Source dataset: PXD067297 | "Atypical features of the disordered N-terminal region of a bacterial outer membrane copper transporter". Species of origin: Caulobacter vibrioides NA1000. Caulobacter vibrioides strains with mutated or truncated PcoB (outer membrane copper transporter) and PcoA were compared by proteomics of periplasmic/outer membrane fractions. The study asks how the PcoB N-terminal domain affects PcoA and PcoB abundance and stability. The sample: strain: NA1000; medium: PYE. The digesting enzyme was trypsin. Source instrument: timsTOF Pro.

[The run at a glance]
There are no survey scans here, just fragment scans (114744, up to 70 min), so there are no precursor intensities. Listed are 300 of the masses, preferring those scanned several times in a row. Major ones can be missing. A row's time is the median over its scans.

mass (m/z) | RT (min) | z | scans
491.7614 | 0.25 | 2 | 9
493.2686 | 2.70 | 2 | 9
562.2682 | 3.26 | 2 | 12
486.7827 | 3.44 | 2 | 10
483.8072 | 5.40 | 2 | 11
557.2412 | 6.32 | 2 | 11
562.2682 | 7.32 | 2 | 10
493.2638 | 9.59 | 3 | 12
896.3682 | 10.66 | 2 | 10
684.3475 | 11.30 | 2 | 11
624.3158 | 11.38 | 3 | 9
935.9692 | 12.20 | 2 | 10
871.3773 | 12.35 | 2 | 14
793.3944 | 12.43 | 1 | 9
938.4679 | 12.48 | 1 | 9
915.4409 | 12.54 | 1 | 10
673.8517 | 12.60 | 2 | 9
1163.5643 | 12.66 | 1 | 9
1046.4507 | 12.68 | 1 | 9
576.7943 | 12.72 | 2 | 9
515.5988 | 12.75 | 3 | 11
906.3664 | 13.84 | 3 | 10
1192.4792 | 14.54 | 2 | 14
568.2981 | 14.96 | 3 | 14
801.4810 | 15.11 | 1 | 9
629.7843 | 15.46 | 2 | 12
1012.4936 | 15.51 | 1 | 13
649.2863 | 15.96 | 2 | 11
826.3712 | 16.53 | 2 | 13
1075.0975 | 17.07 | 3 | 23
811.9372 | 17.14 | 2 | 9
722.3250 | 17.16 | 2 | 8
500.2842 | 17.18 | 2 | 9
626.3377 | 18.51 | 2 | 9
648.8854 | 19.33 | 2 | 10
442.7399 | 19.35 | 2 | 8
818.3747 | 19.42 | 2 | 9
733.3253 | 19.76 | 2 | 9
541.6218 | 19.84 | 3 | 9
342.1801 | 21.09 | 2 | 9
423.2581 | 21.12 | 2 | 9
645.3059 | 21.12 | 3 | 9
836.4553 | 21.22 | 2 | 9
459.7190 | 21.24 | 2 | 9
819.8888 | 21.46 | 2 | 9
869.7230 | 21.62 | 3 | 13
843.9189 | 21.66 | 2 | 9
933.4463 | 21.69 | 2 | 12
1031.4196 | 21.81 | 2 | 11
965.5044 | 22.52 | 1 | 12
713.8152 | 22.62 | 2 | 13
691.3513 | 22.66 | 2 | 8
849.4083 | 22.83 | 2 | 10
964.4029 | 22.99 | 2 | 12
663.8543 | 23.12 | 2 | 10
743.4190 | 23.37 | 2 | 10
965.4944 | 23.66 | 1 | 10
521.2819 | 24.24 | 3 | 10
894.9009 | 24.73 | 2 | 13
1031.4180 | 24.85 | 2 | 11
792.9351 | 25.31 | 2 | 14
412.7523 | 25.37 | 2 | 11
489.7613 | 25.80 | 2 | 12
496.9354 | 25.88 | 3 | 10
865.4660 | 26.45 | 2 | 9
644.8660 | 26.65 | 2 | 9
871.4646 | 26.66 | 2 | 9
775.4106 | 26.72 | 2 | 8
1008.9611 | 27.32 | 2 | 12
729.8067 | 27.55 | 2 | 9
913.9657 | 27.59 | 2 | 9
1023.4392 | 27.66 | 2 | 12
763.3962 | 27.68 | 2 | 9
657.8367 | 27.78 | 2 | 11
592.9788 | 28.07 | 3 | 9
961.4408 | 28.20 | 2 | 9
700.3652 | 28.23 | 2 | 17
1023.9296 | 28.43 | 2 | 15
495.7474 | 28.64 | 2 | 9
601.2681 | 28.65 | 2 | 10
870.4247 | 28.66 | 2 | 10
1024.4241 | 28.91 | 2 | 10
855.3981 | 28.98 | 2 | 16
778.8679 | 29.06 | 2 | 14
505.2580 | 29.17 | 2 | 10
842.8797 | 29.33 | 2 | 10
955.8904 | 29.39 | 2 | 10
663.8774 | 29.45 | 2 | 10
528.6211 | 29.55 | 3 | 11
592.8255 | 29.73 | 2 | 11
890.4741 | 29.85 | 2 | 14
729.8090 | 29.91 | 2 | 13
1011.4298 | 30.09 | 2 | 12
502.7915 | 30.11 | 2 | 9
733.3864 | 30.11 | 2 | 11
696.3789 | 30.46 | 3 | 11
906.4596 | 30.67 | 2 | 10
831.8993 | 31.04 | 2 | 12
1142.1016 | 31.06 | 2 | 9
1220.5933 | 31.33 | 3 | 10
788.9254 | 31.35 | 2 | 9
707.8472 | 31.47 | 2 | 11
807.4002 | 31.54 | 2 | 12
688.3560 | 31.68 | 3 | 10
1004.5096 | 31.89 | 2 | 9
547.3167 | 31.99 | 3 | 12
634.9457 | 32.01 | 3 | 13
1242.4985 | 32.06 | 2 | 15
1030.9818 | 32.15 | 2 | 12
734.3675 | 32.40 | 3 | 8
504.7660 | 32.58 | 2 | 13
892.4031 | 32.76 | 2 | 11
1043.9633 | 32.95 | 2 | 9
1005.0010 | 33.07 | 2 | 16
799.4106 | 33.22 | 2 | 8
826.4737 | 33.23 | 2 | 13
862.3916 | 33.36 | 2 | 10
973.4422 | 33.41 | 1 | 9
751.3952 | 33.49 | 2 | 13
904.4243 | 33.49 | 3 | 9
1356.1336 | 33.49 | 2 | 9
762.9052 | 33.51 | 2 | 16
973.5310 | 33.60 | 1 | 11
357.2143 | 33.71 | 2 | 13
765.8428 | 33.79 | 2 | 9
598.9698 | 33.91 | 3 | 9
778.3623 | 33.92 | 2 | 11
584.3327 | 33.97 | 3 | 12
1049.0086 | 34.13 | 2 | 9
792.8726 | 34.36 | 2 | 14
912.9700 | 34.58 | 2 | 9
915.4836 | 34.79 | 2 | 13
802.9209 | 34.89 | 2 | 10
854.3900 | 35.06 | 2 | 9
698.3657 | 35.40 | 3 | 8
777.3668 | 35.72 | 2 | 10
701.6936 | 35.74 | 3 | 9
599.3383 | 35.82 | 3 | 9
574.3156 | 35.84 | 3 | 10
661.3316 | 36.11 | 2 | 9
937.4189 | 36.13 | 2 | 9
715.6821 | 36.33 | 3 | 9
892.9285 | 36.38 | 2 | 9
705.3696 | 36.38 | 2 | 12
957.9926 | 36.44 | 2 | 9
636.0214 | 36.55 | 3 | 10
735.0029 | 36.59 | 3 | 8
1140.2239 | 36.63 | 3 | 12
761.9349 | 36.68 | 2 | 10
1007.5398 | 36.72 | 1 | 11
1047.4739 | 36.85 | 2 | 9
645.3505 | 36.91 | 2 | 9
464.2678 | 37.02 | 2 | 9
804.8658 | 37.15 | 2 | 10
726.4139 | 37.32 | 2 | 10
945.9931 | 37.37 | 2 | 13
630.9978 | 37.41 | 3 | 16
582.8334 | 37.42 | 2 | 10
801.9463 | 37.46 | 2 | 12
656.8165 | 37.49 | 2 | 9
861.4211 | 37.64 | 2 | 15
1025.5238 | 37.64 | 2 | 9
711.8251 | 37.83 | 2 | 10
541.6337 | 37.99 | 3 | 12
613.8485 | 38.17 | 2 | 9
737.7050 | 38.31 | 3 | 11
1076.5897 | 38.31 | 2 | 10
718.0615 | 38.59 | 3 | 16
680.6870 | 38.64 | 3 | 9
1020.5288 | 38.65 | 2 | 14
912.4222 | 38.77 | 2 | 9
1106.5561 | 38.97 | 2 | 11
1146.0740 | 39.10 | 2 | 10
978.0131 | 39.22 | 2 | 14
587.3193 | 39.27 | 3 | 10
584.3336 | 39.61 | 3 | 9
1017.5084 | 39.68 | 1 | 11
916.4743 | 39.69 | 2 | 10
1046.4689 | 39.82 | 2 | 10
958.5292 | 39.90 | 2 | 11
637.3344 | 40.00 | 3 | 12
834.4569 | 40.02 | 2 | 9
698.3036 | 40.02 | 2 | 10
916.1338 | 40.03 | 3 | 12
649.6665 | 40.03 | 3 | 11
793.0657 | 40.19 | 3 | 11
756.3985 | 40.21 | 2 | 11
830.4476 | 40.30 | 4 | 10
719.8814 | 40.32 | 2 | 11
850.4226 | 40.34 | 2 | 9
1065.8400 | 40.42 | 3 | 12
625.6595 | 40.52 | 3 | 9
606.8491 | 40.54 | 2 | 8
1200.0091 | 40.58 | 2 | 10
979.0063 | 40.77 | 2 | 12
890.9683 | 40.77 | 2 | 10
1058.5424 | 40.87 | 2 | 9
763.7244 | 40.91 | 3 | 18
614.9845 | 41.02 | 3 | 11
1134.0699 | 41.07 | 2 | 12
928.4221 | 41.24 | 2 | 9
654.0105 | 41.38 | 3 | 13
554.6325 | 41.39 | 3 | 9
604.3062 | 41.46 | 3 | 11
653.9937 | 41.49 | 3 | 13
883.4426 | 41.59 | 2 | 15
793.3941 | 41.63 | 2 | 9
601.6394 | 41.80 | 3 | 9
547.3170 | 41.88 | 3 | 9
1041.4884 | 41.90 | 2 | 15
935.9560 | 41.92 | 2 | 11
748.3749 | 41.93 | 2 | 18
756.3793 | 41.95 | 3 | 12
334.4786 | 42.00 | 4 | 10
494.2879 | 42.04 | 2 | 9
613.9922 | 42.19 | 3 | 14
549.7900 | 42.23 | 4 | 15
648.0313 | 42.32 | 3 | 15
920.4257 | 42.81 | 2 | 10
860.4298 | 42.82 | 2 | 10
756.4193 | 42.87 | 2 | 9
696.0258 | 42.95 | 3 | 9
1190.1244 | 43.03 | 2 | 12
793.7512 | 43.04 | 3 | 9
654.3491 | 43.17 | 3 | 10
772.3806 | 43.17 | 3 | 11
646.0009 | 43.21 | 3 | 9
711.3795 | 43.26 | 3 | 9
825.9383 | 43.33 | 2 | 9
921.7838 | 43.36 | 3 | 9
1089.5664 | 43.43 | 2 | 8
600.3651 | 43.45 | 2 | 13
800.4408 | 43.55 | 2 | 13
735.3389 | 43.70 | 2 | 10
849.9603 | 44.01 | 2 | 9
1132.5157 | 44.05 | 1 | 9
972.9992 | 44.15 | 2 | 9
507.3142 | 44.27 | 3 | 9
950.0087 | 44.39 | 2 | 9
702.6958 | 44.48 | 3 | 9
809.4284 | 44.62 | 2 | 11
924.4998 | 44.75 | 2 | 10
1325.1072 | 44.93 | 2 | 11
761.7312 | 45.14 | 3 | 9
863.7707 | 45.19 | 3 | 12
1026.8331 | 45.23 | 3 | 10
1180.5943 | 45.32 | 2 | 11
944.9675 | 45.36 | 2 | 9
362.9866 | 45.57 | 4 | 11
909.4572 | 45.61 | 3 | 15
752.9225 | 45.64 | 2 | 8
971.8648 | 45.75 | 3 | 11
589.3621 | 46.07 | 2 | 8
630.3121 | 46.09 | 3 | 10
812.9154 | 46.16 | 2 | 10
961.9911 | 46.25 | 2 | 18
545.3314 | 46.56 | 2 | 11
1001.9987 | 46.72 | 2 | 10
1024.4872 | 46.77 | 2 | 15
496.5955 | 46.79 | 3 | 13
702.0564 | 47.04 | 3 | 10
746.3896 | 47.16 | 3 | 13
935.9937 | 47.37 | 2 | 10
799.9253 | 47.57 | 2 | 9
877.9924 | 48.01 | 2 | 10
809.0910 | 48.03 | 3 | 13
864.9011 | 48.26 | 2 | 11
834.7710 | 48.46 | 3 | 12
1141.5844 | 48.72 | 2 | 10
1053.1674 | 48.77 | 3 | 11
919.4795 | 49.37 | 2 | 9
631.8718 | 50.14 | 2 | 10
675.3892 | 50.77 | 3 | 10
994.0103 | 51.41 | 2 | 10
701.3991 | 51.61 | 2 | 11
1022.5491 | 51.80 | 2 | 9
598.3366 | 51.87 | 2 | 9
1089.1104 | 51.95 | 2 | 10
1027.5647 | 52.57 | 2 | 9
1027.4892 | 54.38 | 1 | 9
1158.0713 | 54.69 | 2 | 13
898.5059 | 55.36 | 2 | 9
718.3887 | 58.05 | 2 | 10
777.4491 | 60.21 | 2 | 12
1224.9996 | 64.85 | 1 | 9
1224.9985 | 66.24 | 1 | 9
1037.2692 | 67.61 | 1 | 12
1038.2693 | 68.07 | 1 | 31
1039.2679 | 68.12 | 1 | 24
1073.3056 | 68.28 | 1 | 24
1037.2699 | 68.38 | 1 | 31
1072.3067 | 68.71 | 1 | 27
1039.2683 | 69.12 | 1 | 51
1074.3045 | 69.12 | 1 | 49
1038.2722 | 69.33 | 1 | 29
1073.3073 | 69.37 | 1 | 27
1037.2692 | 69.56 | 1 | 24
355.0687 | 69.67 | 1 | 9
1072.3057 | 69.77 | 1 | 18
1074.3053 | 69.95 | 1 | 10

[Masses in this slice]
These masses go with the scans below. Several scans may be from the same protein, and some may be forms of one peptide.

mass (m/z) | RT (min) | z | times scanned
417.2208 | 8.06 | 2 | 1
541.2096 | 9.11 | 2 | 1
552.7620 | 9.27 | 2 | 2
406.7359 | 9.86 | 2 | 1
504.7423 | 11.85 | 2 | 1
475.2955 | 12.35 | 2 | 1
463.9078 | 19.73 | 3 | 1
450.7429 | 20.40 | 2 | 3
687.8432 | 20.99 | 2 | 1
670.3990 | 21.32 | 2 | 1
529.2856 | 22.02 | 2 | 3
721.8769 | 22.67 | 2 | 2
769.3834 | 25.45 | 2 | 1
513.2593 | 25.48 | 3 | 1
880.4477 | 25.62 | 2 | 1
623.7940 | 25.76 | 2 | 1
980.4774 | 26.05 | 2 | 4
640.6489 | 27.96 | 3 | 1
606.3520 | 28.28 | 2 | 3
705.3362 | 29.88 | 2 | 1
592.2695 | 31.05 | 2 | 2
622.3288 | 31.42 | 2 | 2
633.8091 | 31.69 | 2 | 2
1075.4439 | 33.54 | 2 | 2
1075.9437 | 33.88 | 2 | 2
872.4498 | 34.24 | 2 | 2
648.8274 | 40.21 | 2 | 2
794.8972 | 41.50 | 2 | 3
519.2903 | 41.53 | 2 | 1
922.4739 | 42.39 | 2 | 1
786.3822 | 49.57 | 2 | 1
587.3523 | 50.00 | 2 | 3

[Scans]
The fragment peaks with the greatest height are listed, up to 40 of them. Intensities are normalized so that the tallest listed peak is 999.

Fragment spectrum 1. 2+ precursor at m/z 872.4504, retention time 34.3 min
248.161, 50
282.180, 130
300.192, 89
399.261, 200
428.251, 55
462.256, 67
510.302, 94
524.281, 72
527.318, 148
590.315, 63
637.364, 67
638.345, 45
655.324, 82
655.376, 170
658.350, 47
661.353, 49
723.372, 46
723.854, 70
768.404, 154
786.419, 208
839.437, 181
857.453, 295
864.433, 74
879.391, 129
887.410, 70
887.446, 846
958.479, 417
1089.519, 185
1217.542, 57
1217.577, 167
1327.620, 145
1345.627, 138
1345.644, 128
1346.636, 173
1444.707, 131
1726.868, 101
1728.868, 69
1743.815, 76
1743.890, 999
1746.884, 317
Sequence: LSVVQQMAPEAQDVTK
Chance of being right: 99%
Could also be: -
What each peak is: 1743.890 is precursor; 887.446 is y8; 958.479 is y9; 857.453 is b8; 786.419 is b7; 399.261 is b4; 1089.519 is y10; 839.437 is b8-H2O; 1346.636 is y12 isotope; 655.376 is b6; 1217.577 is y11; 768.404 is b7-H2O; 527.318 is b5; 1327.620 is y12-H2O; 1444.707 is y13; 282.180 is b3-H2O; 1345.644 is y12; 300.192 is b3; 637.364 is b6-H2O; 462.256 is y4; 590.315 is y5; 248.161 is y2; 661.353 is y6; 638.345 is b6-NH3

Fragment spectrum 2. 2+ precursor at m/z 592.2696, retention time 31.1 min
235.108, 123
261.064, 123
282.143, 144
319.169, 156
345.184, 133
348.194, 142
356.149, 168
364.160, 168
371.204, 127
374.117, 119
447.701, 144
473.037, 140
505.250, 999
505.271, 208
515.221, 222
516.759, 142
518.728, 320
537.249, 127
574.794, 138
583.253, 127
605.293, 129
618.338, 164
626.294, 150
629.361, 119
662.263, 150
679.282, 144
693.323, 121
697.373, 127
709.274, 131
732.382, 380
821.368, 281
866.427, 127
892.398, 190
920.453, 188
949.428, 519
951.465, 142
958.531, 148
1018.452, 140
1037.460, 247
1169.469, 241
Sequence: FSGC(+57.02)NLWSGR
Chance of being right: 99%
Could also be: -
What each peak is: 505.250 is y4; 949.428 is y8; 732.382 is y6; 518.728 is y9++; 892.398 is y7; 618.338 is y5; 319.169 is y3; 662.263 is b6-NH3; 679.282 is b6; 1018.452 is y9-H2O; 583.253 is precursor-H2O++; 235.108 is b2

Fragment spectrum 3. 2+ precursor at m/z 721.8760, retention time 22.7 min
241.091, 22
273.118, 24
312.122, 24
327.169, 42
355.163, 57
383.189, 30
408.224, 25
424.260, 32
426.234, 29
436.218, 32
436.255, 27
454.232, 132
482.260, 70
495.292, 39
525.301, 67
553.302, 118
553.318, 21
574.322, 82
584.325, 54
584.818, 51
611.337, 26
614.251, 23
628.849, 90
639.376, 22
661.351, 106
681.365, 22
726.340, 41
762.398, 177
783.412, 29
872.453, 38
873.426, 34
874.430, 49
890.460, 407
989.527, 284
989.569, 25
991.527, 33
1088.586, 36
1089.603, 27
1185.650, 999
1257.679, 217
Sequence: ADAPVVQTSGQELK
Chance of being right: 99%
Could also be: -
What each peak is: 1185.650 is y11; 890.460 is y8; 989.527 is y9; 762.398 is y7; 454.232 is b5; 553.302 is b6; 661.351 is y6; 628.849 is y12++; 574.322 is y5; 525.301 is a6; 355.163 is b4; 584.325 is y11-H2O++; 584.818 is y11-NH3++; 327.169 is a4; 872.453 is y8-H2O; 1088.586 is y10; 873.426 is y8-NH3; 424.260 is PVVQ internal; 436.218 is b5-H2O; 426.234 is a5; 681.365 is b7

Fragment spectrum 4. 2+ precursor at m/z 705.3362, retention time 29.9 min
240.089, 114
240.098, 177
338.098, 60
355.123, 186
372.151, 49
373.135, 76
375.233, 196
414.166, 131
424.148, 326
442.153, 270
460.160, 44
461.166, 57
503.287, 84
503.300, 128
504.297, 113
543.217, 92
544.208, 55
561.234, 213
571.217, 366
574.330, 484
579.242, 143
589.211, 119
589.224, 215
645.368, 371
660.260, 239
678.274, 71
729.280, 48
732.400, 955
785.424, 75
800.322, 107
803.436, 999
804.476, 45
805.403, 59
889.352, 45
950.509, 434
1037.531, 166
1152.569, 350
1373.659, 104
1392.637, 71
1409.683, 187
Sequence: EQDSFASAAQSLR
Chance of being right: 99%
Could also be: -
What each peak is: 803.436 is y8; 732.400 is y7; 574.330 is y5; 950.509 is y9; 645.368 is y6; 1152.569 is y11; 442.153 is b4-H2O; 660.260 is b6-H2O; 589.224 is b5-H2O; 375.233 is y3; 355.123 is b3-H2O; 240.098 is b2-H2O; 1037.531 is y10; 503.300 is y4; 373.135 is b3; 785.424 is y8-H2O; 678.274 is b6; 889.352 is b9-H2O; 460.160 is b4

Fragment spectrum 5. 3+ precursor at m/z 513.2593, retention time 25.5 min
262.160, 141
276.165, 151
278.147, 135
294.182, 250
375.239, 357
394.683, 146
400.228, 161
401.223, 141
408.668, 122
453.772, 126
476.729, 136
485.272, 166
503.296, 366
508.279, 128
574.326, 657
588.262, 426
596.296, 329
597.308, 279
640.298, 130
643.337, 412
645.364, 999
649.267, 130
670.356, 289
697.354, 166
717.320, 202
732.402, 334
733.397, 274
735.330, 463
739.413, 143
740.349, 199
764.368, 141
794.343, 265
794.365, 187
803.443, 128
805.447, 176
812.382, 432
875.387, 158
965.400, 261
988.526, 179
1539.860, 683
Relative to scan 4, this peptide measures about 128.10 Da heavier. The peaks in common include that scan's y3, y4, y5, y6, y7 and y8. Shifted by that mass: that scan's b4 to 588.262 (b5 here).
Sequence: KEQDSFASAAQSLR
Chance of being right: 99%
Could also be: -
What each peak is: 645.364 is y6; 574.326 is y5; 735.330 is b6; 588.262 is b5; 503.296 is y4; 375.239 is y3; 732.402 is y7; 717.320 is b6-H2O; 875.387 is b8-H2O; 394.683 is b7-H2O++; 803.443 is y8

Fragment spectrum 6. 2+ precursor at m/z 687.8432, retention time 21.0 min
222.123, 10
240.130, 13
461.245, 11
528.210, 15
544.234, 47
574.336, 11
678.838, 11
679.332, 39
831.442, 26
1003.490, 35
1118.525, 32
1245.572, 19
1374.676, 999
Sequence: KQDGDWALSAQR
Chance of being right: 90%
Could also be: -
What each peak is: 1374.676 is precursor; 544.234 is b5; 679.332 is precursor-NH3++; 1003.490 is y9; 1118.525 is y10; 831.442 is y7; 240.130 is b2-NH3; 678.838 is precursor-H2O++; 461.245 is y4; 574.336 is y5

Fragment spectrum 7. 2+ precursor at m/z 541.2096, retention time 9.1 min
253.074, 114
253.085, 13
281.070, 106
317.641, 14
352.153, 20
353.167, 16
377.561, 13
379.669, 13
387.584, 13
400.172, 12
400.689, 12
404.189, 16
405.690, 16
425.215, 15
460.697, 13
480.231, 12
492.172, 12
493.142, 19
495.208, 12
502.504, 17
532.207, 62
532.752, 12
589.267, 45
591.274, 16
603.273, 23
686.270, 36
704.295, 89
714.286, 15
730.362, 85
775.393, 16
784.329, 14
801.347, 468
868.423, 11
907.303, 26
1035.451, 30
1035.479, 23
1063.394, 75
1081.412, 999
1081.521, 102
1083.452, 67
Sequence: C(+39.99)HPDANGGDR
Chance of being right: 75%
Could also be: -
What each peak is: 1081.412 is precursor; 801.347 is y8; 253.074 is a2; 281.070 is b2; 704.295 is y7; 532.207 is precursor-H2O++; 589.267 is y6; 907.303 is b9; 404.189 is y4; 784.329 is y8-NH3; 460.697 is y9-H2O++

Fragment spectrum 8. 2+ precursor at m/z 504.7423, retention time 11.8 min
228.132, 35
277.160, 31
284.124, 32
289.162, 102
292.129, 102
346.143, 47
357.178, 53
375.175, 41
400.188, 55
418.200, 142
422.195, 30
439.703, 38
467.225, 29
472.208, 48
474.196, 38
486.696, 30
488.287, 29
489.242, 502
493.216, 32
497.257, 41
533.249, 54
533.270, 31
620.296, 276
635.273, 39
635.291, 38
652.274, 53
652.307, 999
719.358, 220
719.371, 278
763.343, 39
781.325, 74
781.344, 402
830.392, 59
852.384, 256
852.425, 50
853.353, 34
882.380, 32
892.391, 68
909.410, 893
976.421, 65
Sequence: VGAEYAENR
Chance of being right: 99%
Could also be: -
What each peak is: 652.307 is y5; 909.410 is y8; 489.242 is y4; 781.344 is y6; 852.384 is y7; 418.200 is y3; 289.162 is y2; 892.391 is y8-NH3; 357.178 is b4; 635.273 is y5-NH3; 763.343 is y6-H2O; 228.132 is b3

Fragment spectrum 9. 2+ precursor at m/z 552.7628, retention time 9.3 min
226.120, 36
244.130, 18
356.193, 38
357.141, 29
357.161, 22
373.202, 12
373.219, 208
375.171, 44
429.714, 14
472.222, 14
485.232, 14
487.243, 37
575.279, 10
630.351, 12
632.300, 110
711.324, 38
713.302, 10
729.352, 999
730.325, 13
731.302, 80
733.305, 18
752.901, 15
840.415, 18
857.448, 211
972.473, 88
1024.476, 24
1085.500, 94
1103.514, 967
Sequence: unassigned
A peptide near this m/z would explain some peaks: MDKPGSDPTR [z=2] - 373.219 is y3; 375.171 is b3; 472.222 is b4; 575.279 is y5; 632.300 is y6; 729.352 is y7; 731.302 is b7; 857.448 is y8; 972.473 is y9

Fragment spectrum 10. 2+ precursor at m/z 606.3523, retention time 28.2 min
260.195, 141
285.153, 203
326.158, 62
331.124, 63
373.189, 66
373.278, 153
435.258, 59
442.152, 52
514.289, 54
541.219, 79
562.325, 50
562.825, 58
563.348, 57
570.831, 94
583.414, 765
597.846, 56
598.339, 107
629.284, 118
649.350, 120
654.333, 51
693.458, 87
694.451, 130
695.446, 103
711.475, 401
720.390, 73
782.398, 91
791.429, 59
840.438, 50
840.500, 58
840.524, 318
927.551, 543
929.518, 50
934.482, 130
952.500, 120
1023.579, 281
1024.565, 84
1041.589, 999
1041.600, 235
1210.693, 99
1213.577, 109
Sequence: AVNSEQPIIIK
Chance of being right: 99%
Could also be: -
What each peak is: 1041.589 is y9; 583.414 is y5; 927.551 is y8; 711.475 is y6; 1023.579 is y9-H2O; 285.153 is b3; 373.278 is y3; 260.195 is y2; 934.482 is b9-H2O; 694.451 is y6-NH3; 952.500 is b9; 629.284 is b6; 570.831 is y10++; 1024.565 is y9-NH3; 331.124 is NSE internal; 562.825 is y10-NH3++ isotope; 562.325 is y10-NH3++

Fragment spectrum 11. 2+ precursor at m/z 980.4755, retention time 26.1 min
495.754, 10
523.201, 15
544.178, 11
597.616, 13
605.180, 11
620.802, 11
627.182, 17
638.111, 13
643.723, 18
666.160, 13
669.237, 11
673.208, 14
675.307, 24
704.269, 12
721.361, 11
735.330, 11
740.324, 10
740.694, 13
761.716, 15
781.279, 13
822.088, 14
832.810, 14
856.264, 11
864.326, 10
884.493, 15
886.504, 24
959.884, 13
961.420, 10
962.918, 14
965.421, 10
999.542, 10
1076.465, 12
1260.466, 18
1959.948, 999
Sequence: ANSEPLYADDPTLAGNRR
Chance of being right: 60%
Could also be: -
What each peak is: 1959.948 is precursor; 884.493 is y8; 1076.465 is b10; 961.420 is b9; 999.542 is y9

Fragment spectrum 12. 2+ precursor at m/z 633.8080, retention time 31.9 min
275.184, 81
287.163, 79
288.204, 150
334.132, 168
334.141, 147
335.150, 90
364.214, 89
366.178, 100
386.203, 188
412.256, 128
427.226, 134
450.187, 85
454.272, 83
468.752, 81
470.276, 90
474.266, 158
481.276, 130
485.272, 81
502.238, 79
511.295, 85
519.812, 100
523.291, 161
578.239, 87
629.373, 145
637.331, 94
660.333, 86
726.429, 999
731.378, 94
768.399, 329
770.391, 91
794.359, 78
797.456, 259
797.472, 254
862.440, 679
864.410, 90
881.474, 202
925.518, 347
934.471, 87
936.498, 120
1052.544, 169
Sequence: ADFAPYQADLR
Chance of being right: 99%
Could also be: -
What each peak is: 862.440 is y7; 386.203 is y3-NH3; 474.266 is y4; 288.204 is y2; 334.141 is b3; 502.238 is b5

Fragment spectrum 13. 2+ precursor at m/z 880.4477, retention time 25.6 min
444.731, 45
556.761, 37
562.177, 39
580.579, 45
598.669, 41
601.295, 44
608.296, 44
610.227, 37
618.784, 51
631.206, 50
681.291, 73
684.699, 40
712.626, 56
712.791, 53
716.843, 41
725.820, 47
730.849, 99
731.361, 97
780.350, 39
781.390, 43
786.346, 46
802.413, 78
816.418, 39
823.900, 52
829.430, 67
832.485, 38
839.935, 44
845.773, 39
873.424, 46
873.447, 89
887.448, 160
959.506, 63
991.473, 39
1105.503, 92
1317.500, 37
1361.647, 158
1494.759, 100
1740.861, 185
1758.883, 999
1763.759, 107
Compared with scan 1, this peptide measures about 15.99 Da heavier. The peaks in common include scan 1's y8. Moved by the same mass: that scan's b7 to 802.413, b8 to 873.447, y10 to 1105.503, y12 to 1361.647.
Sequence: LSVVQQM(+15.99)APEAQDVTK
Chance of being right: 90%
Could also be: -
What each peak is: 887.448 is y8; 1361.647 is y12; 730.849 is y13++; 1105.503 is y10; 873.447 is b8; 802.413 is b7; 823.900 is y15++; 608.296 is y11-H2O++

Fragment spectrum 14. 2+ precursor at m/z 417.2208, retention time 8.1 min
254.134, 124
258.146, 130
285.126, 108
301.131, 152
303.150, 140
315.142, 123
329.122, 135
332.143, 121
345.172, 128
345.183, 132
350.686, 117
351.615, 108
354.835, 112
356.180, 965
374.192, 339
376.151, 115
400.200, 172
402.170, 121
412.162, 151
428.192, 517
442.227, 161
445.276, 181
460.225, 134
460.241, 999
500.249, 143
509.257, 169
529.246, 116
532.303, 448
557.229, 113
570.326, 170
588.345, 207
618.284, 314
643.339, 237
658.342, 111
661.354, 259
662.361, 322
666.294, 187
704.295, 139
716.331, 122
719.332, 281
Sequence: none found

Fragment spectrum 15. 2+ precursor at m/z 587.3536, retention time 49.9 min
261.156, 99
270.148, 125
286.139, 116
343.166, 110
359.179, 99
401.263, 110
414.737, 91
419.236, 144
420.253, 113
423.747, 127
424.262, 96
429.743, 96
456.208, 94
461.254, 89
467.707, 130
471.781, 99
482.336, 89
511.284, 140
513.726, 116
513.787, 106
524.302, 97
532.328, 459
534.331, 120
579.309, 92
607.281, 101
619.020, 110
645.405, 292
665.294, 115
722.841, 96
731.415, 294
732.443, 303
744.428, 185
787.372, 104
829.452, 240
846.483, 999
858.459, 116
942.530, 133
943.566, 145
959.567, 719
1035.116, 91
Sequence: TLINSIIPFR
Chance of being right: 99%
Could also be: -
What each peak is: 846.483 is y7; 959.567 is y8; 532.328 is y4; 732.443 is y6; 645.405 is y5; 829.452 is y7-NH3; 419.236 is y3; 511.284 is b5-H2O; 942.530 is y8-NH3; 423.747 is y7++; 471.781 is y8-NH3++; 424.262 is b4-H2O; 414.737 is y7-H2O++

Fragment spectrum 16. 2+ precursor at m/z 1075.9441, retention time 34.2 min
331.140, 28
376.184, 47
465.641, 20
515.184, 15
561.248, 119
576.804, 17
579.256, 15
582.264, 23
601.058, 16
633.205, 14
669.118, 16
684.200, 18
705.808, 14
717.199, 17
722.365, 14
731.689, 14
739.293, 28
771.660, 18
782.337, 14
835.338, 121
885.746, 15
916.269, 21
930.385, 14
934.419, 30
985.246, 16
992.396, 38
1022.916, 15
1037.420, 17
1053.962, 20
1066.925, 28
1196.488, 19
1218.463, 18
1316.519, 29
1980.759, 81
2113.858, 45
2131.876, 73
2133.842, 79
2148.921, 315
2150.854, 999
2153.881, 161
Sequence: AVC(+57.02)TFC(+57.02)DTDFVGTDGEN(+0.98)GGK
Chance of being right: 80%
Could also be: -
What each peak is: 2150.854 is precursor; 835.338 is y9; 561.248 is b5-H2O; 1980.759 is y18; 376.184 is y4; 934.419 is y10; 1316.519 is b11; 739.293 is b6; 331.140 is b3; 1066.925 is precursor-H2O++; 1196.488 is y12; 579.256 is b5

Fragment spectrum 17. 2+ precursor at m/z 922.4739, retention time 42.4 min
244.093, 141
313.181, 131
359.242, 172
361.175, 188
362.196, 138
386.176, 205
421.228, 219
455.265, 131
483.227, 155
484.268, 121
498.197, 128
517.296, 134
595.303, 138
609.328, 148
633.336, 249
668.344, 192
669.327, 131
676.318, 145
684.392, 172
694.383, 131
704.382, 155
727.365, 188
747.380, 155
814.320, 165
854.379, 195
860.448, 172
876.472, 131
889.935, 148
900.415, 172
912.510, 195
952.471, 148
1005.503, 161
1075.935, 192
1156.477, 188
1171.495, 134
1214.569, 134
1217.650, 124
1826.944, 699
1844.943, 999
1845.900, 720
Sequence: QALADLDLEATADSAAIR
Chance of being right: 60%
Could also be: -
What each peak is: 727.365 is b7; 359.242 is y3; 952.471 is b9-NH3; 595.303 is b6-NH3

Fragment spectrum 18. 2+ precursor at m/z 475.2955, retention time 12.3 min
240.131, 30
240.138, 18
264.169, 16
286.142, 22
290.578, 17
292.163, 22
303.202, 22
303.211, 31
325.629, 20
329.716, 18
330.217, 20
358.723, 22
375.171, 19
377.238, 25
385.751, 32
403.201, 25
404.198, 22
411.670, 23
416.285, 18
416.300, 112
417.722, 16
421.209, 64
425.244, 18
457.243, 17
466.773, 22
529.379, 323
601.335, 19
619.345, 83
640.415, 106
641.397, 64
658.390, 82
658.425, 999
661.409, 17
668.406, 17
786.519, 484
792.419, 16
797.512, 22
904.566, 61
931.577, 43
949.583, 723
Sequence: YKELLKR
Chance of being right: 99%
Could also be: -
What each peak is: 658.425 is y5; 949.583 is precursor; 786.519 is y6; 529.379 is y4; 416.300 is y3; 640.415 is y5-H2O; 421.209 is b3; 641.397 is y5-NH3; 303.211 is y2; 403.201 is b3-H2O; 466.773 is precursor-NH3++; 292.163 is b2; 329.716 is y5++; 264.169 is a2

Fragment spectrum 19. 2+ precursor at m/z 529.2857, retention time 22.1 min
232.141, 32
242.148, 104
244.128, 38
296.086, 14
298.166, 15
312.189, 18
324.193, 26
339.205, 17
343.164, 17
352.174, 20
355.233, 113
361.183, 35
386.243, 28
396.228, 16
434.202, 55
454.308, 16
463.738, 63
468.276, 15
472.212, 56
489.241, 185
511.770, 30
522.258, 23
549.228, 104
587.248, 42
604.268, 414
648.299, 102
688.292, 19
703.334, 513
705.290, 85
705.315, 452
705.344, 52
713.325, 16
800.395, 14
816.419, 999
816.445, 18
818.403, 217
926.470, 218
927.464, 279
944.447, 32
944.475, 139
Sequence: IQLVDQEGR
Chance of being right: 99%
Could also be: -
What each peak is: 816.419 is y7; 703.334 is y6; 604.268 is y5; 927.464 is y8-NH3; 926.470 is y8-H2O; 489.241 is y4; 944.475 is y8; 355.233 is b3; 242.148 is b2; 463.738 is y8-H2O++; 472.212 is y4-NH3; 587.248 is y5-NH3; 361.183 is y3; 232.141 is y2; 352.174 is y6++; 343.164 is y6-H2O++; 454.308 is b4

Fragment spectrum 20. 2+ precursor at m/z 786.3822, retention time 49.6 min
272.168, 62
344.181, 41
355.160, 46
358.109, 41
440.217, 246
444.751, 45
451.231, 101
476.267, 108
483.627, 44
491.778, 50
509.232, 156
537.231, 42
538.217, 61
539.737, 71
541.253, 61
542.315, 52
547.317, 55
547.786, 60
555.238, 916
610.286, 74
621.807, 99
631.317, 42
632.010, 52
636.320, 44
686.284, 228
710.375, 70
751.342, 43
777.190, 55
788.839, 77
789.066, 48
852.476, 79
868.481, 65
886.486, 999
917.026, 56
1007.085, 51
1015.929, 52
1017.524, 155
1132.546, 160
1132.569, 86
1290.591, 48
Sequence: (-17.03)-QSLQDMPELAELSK
Chance of being right: 90%
Could also be: -
What each peak is: 886.486 is y8; 555.238 is b5; 440.217 is b4; 686.284 is b6; 1132.546 is y10; 1017.524 is y9; 476.267 is y4; 621.807 is y11-H2O++; 868.481 is y8-H2O; 538.217 is b5-NH3; 547.317 is y5; 537.231 is b5-H2O

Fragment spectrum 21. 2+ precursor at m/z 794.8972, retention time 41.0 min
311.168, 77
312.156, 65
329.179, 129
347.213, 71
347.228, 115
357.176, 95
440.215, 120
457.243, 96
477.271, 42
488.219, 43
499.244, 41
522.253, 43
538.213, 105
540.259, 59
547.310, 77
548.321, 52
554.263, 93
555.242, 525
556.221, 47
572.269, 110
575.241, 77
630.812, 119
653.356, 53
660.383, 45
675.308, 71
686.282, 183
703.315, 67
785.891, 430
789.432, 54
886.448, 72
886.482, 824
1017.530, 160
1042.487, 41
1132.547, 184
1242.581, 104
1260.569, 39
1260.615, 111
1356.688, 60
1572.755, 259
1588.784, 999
Relative to scan 20, this peptide measures about 17.03 Da heavier. Recurring here: that scan's y5, y8, y9 and y10. Shifted by that mass: that scan's b4 to 457.243, b5 to 572.269, b6 to 703.315.
Sequence: QSLQDMPELAELSK
Chance of being right: 99%
Could also be: -
What each peak is: 1588.784 is precursor; 886.482 is y8; 555.242 is b5-NH3; 785.891 is precursor-H2O++; 1132.547 is y10; 686.282 is b6-NH3; 1017.530 is y9; 329.179 is b3; 440.215 is b4-NH3; 630.812 is y11++; 347.228 is y3; 1260.615 is y11; 572.269 is b5; 1242.581 is b11; 457.243 is b4; 357.176 is LQD internal; 554.263 is b5-H2O; 311.168 is b3-H2O; 547.310 is y5; 703.315 is b6; 312.156 is b3-NH3; 1356.688 is y12-NH3; 789.432 is y7; 660.383 is y6; 488.219 is LQDM internal; 1042.487 is b9

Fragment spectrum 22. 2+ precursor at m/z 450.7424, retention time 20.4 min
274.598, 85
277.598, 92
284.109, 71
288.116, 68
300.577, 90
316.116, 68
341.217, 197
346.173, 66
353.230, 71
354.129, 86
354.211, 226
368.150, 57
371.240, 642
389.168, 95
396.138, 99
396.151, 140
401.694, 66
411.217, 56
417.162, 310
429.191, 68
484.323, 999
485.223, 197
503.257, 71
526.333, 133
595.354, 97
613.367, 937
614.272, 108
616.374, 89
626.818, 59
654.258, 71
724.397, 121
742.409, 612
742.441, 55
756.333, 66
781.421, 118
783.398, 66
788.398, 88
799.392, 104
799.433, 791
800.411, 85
Sequence: TGEELPVR
Chance of being right: 99%
Could also be: -
What each peak is: 484.323 is y4; 613.367 is y5; 799.433 is y7; 371.240 is y3; 742.409 is y6; 417.162 is b4; 354.211 is y3-NH3; 724.397 is y6-H2O; 781.421 is y7-H2O; 595.354 is y5-H2O; 389.168 is a4; 353.230 is y3-H2O; 288.116 is b3; 316.116 is GEE internal

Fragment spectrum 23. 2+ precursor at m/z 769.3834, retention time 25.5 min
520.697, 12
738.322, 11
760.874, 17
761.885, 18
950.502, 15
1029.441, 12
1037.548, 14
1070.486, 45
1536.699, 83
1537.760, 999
Sequence: KEQDSFASAAQSLR
Chance of being right: 60%
Could also be: -
What each peak is: 1537.760 is precursor; 760.874 is precursor-NH3++; 950.502 is y9; 1037.548 is y10

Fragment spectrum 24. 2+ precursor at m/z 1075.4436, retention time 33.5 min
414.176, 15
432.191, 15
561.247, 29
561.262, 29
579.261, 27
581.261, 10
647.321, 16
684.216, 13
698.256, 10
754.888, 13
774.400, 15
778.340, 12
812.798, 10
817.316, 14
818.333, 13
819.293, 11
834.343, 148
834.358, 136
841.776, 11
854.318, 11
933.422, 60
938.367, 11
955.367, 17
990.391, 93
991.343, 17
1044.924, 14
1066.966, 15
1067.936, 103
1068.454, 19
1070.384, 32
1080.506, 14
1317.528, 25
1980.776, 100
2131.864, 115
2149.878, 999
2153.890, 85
Sequence: AVC(+57.02)TFC(+57.02)DTDFVGTDGENGGK
Chance of being right: 90%
Could also be: -
What each peak is: 2149.878 is precursor; 834.358 is y9; 990.391 is y18++; 933.422 is y10; 1070.384 is b9; 561.262 is y6; 561.247 is b5-H2O; 579.261 is b5; 955.367 is b8; 432.191 is b4; 414.176 is b4-H2O; 1080.506 is y11; 854.318 is b7

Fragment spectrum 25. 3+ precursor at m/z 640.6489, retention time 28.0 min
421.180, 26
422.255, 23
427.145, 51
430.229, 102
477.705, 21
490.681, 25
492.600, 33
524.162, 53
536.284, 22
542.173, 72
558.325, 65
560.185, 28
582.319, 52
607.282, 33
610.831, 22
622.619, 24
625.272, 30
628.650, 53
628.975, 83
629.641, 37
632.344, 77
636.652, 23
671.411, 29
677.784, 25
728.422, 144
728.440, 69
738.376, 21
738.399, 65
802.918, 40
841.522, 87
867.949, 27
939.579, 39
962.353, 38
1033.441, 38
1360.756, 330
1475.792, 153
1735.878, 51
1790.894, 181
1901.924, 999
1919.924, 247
Sequence: EGEEDPAHDVLGLKPGEK
Chance of being right: 99%
Could also be: -
What each peak is: 1360.756 is y13; 1790.894 is y17; 1475.792 is y14; 728.422 is y7; 430.229 is y4; 841.522 is y8; 542.173 is b5-H2O; 558.325 is y5; 738.399 is y14++; 427.145 is b4-H2O; 802.918 is y15++; 962.353 is b9-H2O; 625.272 is b12++; 671.411 is y6; 560.185 is b5; 490.681 is b9++

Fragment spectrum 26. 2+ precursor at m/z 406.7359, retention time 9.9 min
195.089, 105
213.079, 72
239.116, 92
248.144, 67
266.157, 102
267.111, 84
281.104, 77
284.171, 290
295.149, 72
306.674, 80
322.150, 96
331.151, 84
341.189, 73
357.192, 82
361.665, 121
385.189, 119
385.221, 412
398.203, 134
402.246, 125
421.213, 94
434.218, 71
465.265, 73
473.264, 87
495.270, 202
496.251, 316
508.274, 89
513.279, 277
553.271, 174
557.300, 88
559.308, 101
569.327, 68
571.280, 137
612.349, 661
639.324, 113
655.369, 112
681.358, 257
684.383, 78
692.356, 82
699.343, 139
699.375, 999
Sequence: LSVQTHK
Chance of being right: 99%
Could also be: -
What each peak is: 699.375 is y6; 612.349 is y5; 385.221 is y3; 496.251 is y4-NH3; 284.171 is y2; 513.279 is y4; 681.358 is y6-H2O; 495.270 is y4-H2O; 306.674 is y5++; 341.189 is y6-H2O++

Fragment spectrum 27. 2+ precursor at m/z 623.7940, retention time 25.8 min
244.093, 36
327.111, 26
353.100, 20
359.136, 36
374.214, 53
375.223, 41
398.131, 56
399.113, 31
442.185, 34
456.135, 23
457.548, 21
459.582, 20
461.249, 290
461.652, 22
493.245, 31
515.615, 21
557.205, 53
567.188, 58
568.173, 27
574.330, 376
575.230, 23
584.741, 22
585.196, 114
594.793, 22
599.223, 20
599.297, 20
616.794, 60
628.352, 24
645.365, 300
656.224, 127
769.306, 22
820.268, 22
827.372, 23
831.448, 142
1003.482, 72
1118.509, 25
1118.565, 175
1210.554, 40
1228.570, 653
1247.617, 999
Against scan 6, this peptide measures about 128.10 Da lighter. Recurring here: that scan's y4, y5, y7, y9 and y10.
Sequence: QDGDWALSAQR
Chance of being right: 99%
Could also be: -
What each peak is: 574.330 is y5; 645.365 is y6; 461.249 is y4; 831.448 is y7; 656.224 is b6-NH3; 585.196 is b5-NH3; 1003.482 is y9; 398.131 is b4-H2O; 374.214 is y3; 359.136 is GDW internal; 244.093 is b2; 493.245 is y9-H2O++; 399.113 is b4-NH3; 1118.509 is y10; 769.306 is b7-NH3

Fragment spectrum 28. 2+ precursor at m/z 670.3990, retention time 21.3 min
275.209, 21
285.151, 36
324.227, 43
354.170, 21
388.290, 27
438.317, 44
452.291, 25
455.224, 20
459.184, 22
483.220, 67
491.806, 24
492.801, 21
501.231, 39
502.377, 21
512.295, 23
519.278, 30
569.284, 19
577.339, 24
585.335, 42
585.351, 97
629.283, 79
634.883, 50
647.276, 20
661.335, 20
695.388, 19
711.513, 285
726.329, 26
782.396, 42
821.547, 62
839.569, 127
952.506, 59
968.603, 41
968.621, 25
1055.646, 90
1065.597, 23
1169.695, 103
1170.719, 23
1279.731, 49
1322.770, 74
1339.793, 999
Against scan 10, the neutral mass is about 128.09 Da heavier. The peaks in common include scan 10's b3, b6 and b9. Moved by the same mass: that scan's y2 to 388.290 (y3 here), y5 to 711.513 (y6 here), y6 to 839.569 (y7 here), y8 to 1055.646 (y9 here), y9 to 1169.695 (y10 here).
Sequence: AVNSEQPIIIKK
Chance of being right: 99%
Could also be: -
What each peak is: 1339.793 is precursor; 711.513 is y6; 839.569 is y7; 1169.695 is y10; 585.351 is y10++; 1055.646 is y9; 629.283 is b6; 483.220 is b5-H2O; 952.506 is b9; 634.883 is y11++; 324.227 is PII internal; 501.231 is b5; 285.151 is b3; 388.290 is y3; 726.329 is b7; 968.621 is y8; 1065.597 is b10; 459.184 is NSEQ internal; 354.170 is b4-H2O; 275.209 is y2

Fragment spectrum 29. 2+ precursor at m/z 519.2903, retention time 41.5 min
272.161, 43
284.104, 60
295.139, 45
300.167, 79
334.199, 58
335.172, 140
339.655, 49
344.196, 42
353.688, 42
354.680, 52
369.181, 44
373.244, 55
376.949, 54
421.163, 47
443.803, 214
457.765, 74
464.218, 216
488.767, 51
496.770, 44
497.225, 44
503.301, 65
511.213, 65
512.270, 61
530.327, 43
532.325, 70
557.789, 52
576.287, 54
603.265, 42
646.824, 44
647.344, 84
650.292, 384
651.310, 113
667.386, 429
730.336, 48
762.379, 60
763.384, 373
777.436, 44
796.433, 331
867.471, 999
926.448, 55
Sequence: AVAEFFVVR
Chance of being right: 45%
Could also be: -
What each peak is: 867.471 is y7; 667.386 is y5; 796.433 is y6; 503.301 is y4-NH3; 334.199 is y5++
Another precursor seems to contribute: EFIWEMGK [z=2] - 335.172 is y3; 464.218 is y4; 650.292 is y5; 763.384 is y6

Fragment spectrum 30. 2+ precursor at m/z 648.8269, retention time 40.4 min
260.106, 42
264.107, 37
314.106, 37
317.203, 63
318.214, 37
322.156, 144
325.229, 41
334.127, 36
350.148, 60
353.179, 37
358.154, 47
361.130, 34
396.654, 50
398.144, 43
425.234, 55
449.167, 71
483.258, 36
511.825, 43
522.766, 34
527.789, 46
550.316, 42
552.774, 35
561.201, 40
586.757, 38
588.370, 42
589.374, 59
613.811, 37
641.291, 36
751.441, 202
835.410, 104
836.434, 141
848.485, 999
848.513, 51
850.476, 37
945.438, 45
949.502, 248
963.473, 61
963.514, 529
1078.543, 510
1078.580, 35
Sequence: AFDDPYSLAGLK
Chance of being right: 90%
Could also be: -
What each peak is: 848.485 is y8; 963.514 is y9; 1078.543 is y10; 751.441 is y7; 449.167 is b4; 588.370 is y6

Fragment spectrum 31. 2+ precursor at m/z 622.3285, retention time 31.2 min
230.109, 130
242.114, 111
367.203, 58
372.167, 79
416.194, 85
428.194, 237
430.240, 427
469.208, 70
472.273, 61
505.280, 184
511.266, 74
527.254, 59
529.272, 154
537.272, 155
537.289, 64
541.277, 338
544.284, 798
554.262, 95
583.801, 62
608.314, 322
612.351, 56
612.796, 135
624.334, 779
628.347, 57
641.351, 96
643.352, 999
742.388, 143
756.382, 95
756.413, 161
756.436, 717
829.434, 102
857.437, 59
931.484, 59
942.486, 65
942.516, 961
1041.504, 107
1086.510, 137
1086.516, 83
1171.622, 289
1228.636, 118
Sequence: unidentified

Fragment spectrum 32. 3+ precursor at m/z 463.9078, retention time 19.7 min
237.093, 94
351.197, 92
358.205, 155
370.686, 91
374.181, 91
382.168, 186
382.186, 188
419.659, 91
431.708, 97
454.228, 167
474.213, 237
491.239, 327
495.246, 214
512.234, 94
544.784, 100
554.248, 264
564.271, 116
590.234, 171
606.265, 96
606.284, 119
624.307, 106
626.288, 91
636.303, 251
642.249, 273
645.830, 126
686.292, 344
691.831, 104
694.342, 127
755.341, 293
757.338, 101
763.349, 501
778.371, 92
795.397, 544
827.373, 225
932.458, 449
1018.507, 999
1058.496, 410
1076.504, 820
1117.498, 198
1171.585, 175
Sequence: VTISGHTSANAFGK
Chance of being right: 99%
Could also be: -
What each peak is: 1076.504 is y11; 795.397 is y8; 932.458 is y9; 1058.496 is y11-H2O; 495.246 is y10++; 1171.585 is y12-H2O; 694.342 is y7; 645.830 is y13++; 351.197 is y3; 778.371 is y8-NH3

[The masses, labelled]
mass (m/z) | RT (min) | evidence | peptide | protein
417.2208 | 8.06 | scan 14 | unlabelled | -
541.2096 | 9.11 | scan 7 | C(+39.99)HPDANGGDR (uncertain) | DnaJ domain protein (A0A0H3CDY5), if the peptide is right
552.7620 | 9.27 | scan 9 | unlabelled | -
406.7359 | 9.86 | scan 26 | LSVQTHK | queE
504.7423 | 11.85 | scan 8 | VGAEYAENR | Uncharacterized protein (A0A0H3ICS0)
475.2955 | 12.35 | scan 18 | YKELLKR | DnaJ domain protein (A0A0H3CDY5)
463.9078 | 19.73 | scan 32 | VTISGHTSANAFGK | Chemotaxis motB protein (A0A0H3C8L1)
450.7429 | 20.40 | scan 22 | TGEELPVR | Lon endopeptidase-related protein (A0A0H3C586)
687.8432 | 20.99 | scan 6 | KQDGDWALSAQR | Chemotaxis motB protein (A0A0H3C8L1)
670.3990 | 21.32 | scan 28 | AVNSEQPIIIKK | Chemotaxis motB protein (A0A0H3C8L1)
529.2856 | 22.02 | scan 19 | IQLVDQEGR | Chemotaxis motB protein (A0A0H3C8L1)
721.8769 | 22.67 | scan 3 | ADAPVVQTSGQELK | queE
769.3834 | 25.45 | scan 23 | KEQDSFASAAQSLR (uncertain) | Chemotaxis motB protein (A0A0H3C8L1), if the peptide is right
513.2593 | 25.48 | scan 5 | KEQDSFASAAQSLR | Chemotaxis motB protein (A0A0H3C8L1)
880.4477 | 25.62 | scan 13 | LSVVQQM(+15.99)APEAQDVTK | Chemotaxis motB protein (A0A0H3C8L1)
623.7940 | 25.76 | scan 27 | QDGDWALSAQR | Chemotaxis motB protein (A0A0H3C8L1)
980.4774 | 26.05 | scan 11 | ANSEPLYADDPTLAGNRR (uncertain) | Chemotaxis motB protein (A0A0H3C8L1), if the peptide is right
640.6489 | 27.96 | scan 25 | EGEEDPAHDVLGLKPGEK | DnaJ domain protein (A0A0H3CDY5)
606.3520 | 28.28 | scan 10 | AVNSEQPIIIK | Chemotaxis motB protein (A0A0H3C8L1)
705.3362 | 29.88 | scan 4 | EQDSFASAAQSLR | Chemotaxis motB protein (A0A0H3C8L1)
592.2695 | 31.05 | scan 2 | FSGC(+57.02)NLWSGR | queE
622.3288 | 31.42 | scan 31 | unlabelled | -
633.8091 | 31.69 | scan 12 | ADFAPYQADLR | Lon endopeptidase-related protein (A0A0H3C586)
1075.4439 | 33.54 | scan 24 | AVC(+57.02)TFC(+57.02)DTDFVGTDGENGGK | queE
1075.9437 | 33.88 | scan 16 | AVC(+57.02)TFC(+57.02)DTDFVGTDGEN(+0.98)GGK (uncertain) | queE, if the peptide is right
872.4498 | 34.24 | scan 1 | LSVVQQMAPEAQDVTK | Chemotaxis motB protein (A0A0H3C8L1)
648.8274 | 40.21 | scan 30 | AFDDPYSLAGLK | Uncharacterized protein (A0A0H3ICS0)
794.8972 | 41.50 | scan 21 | QSLQDMPELAELSK | Chemotaxis motB protein (A0A0H3C8L1)
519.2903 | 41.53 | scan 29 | AVAEFFVVR (only a guess) | Acetyltransferase (A0A0H3C608), if the peptide is right
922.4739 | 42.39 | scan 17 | QALADLDLEATADSAAIR (uncertain) | DnaJ domain protein (A0A0H3CDY5), if the peptide is right
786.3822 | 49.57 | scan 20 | (-17.03)-QSLQDMPELAELSK | Chemotaxis motB protein (A0A0H3C8L1)
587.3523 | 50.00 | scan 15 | TLINSIIPFR | Uncharacterized protein (A0A0H3ICS0)

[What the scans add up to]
- Scans 1, 4, 5, 6, 10, 13, 19, 20, 21, 27, 28 and 32: 10 peptides of Chemotaxis motB protein (CCNA_01644, A0A0H3C8L1). These scans cover residues 2-13, 95-110, 135-162, 175-183 and 215-240 of its 298 residues. Scans 11 and 23 may belong here too.
- Scans 2, 3, 24 and 26: 4 peptides of 7-carboxy-7-deazaguanine synthase (queE, Q9A3P3). These scans cover residues 28-37, 44-63, 136-149 and 199-205 of its 210 residues. Scan 16 may belong here too.
- Scans 8, 15 and 30: 3 peptides of Uncharacterized protein (CCNA_03889, A0A0H3ICS0). These scans cover residues 69-80, 102-110 and 121-130 of its 173 residues.
- Scans 12 and 22: 2 peptides of Lon endopeptidase-related protein (CCNA_00108, A0A0H3C586). These scans cover residues 106-113 and 121-131 of its 225 residues.
- Scans 18 and 25: 2 peptides of DnaJ domain protein (CCNA_03105, A0A0H3CDY5). These scans cover residues 21-38 and 178-184 of its 216 residues. Scans 7 and 17 may belong here too.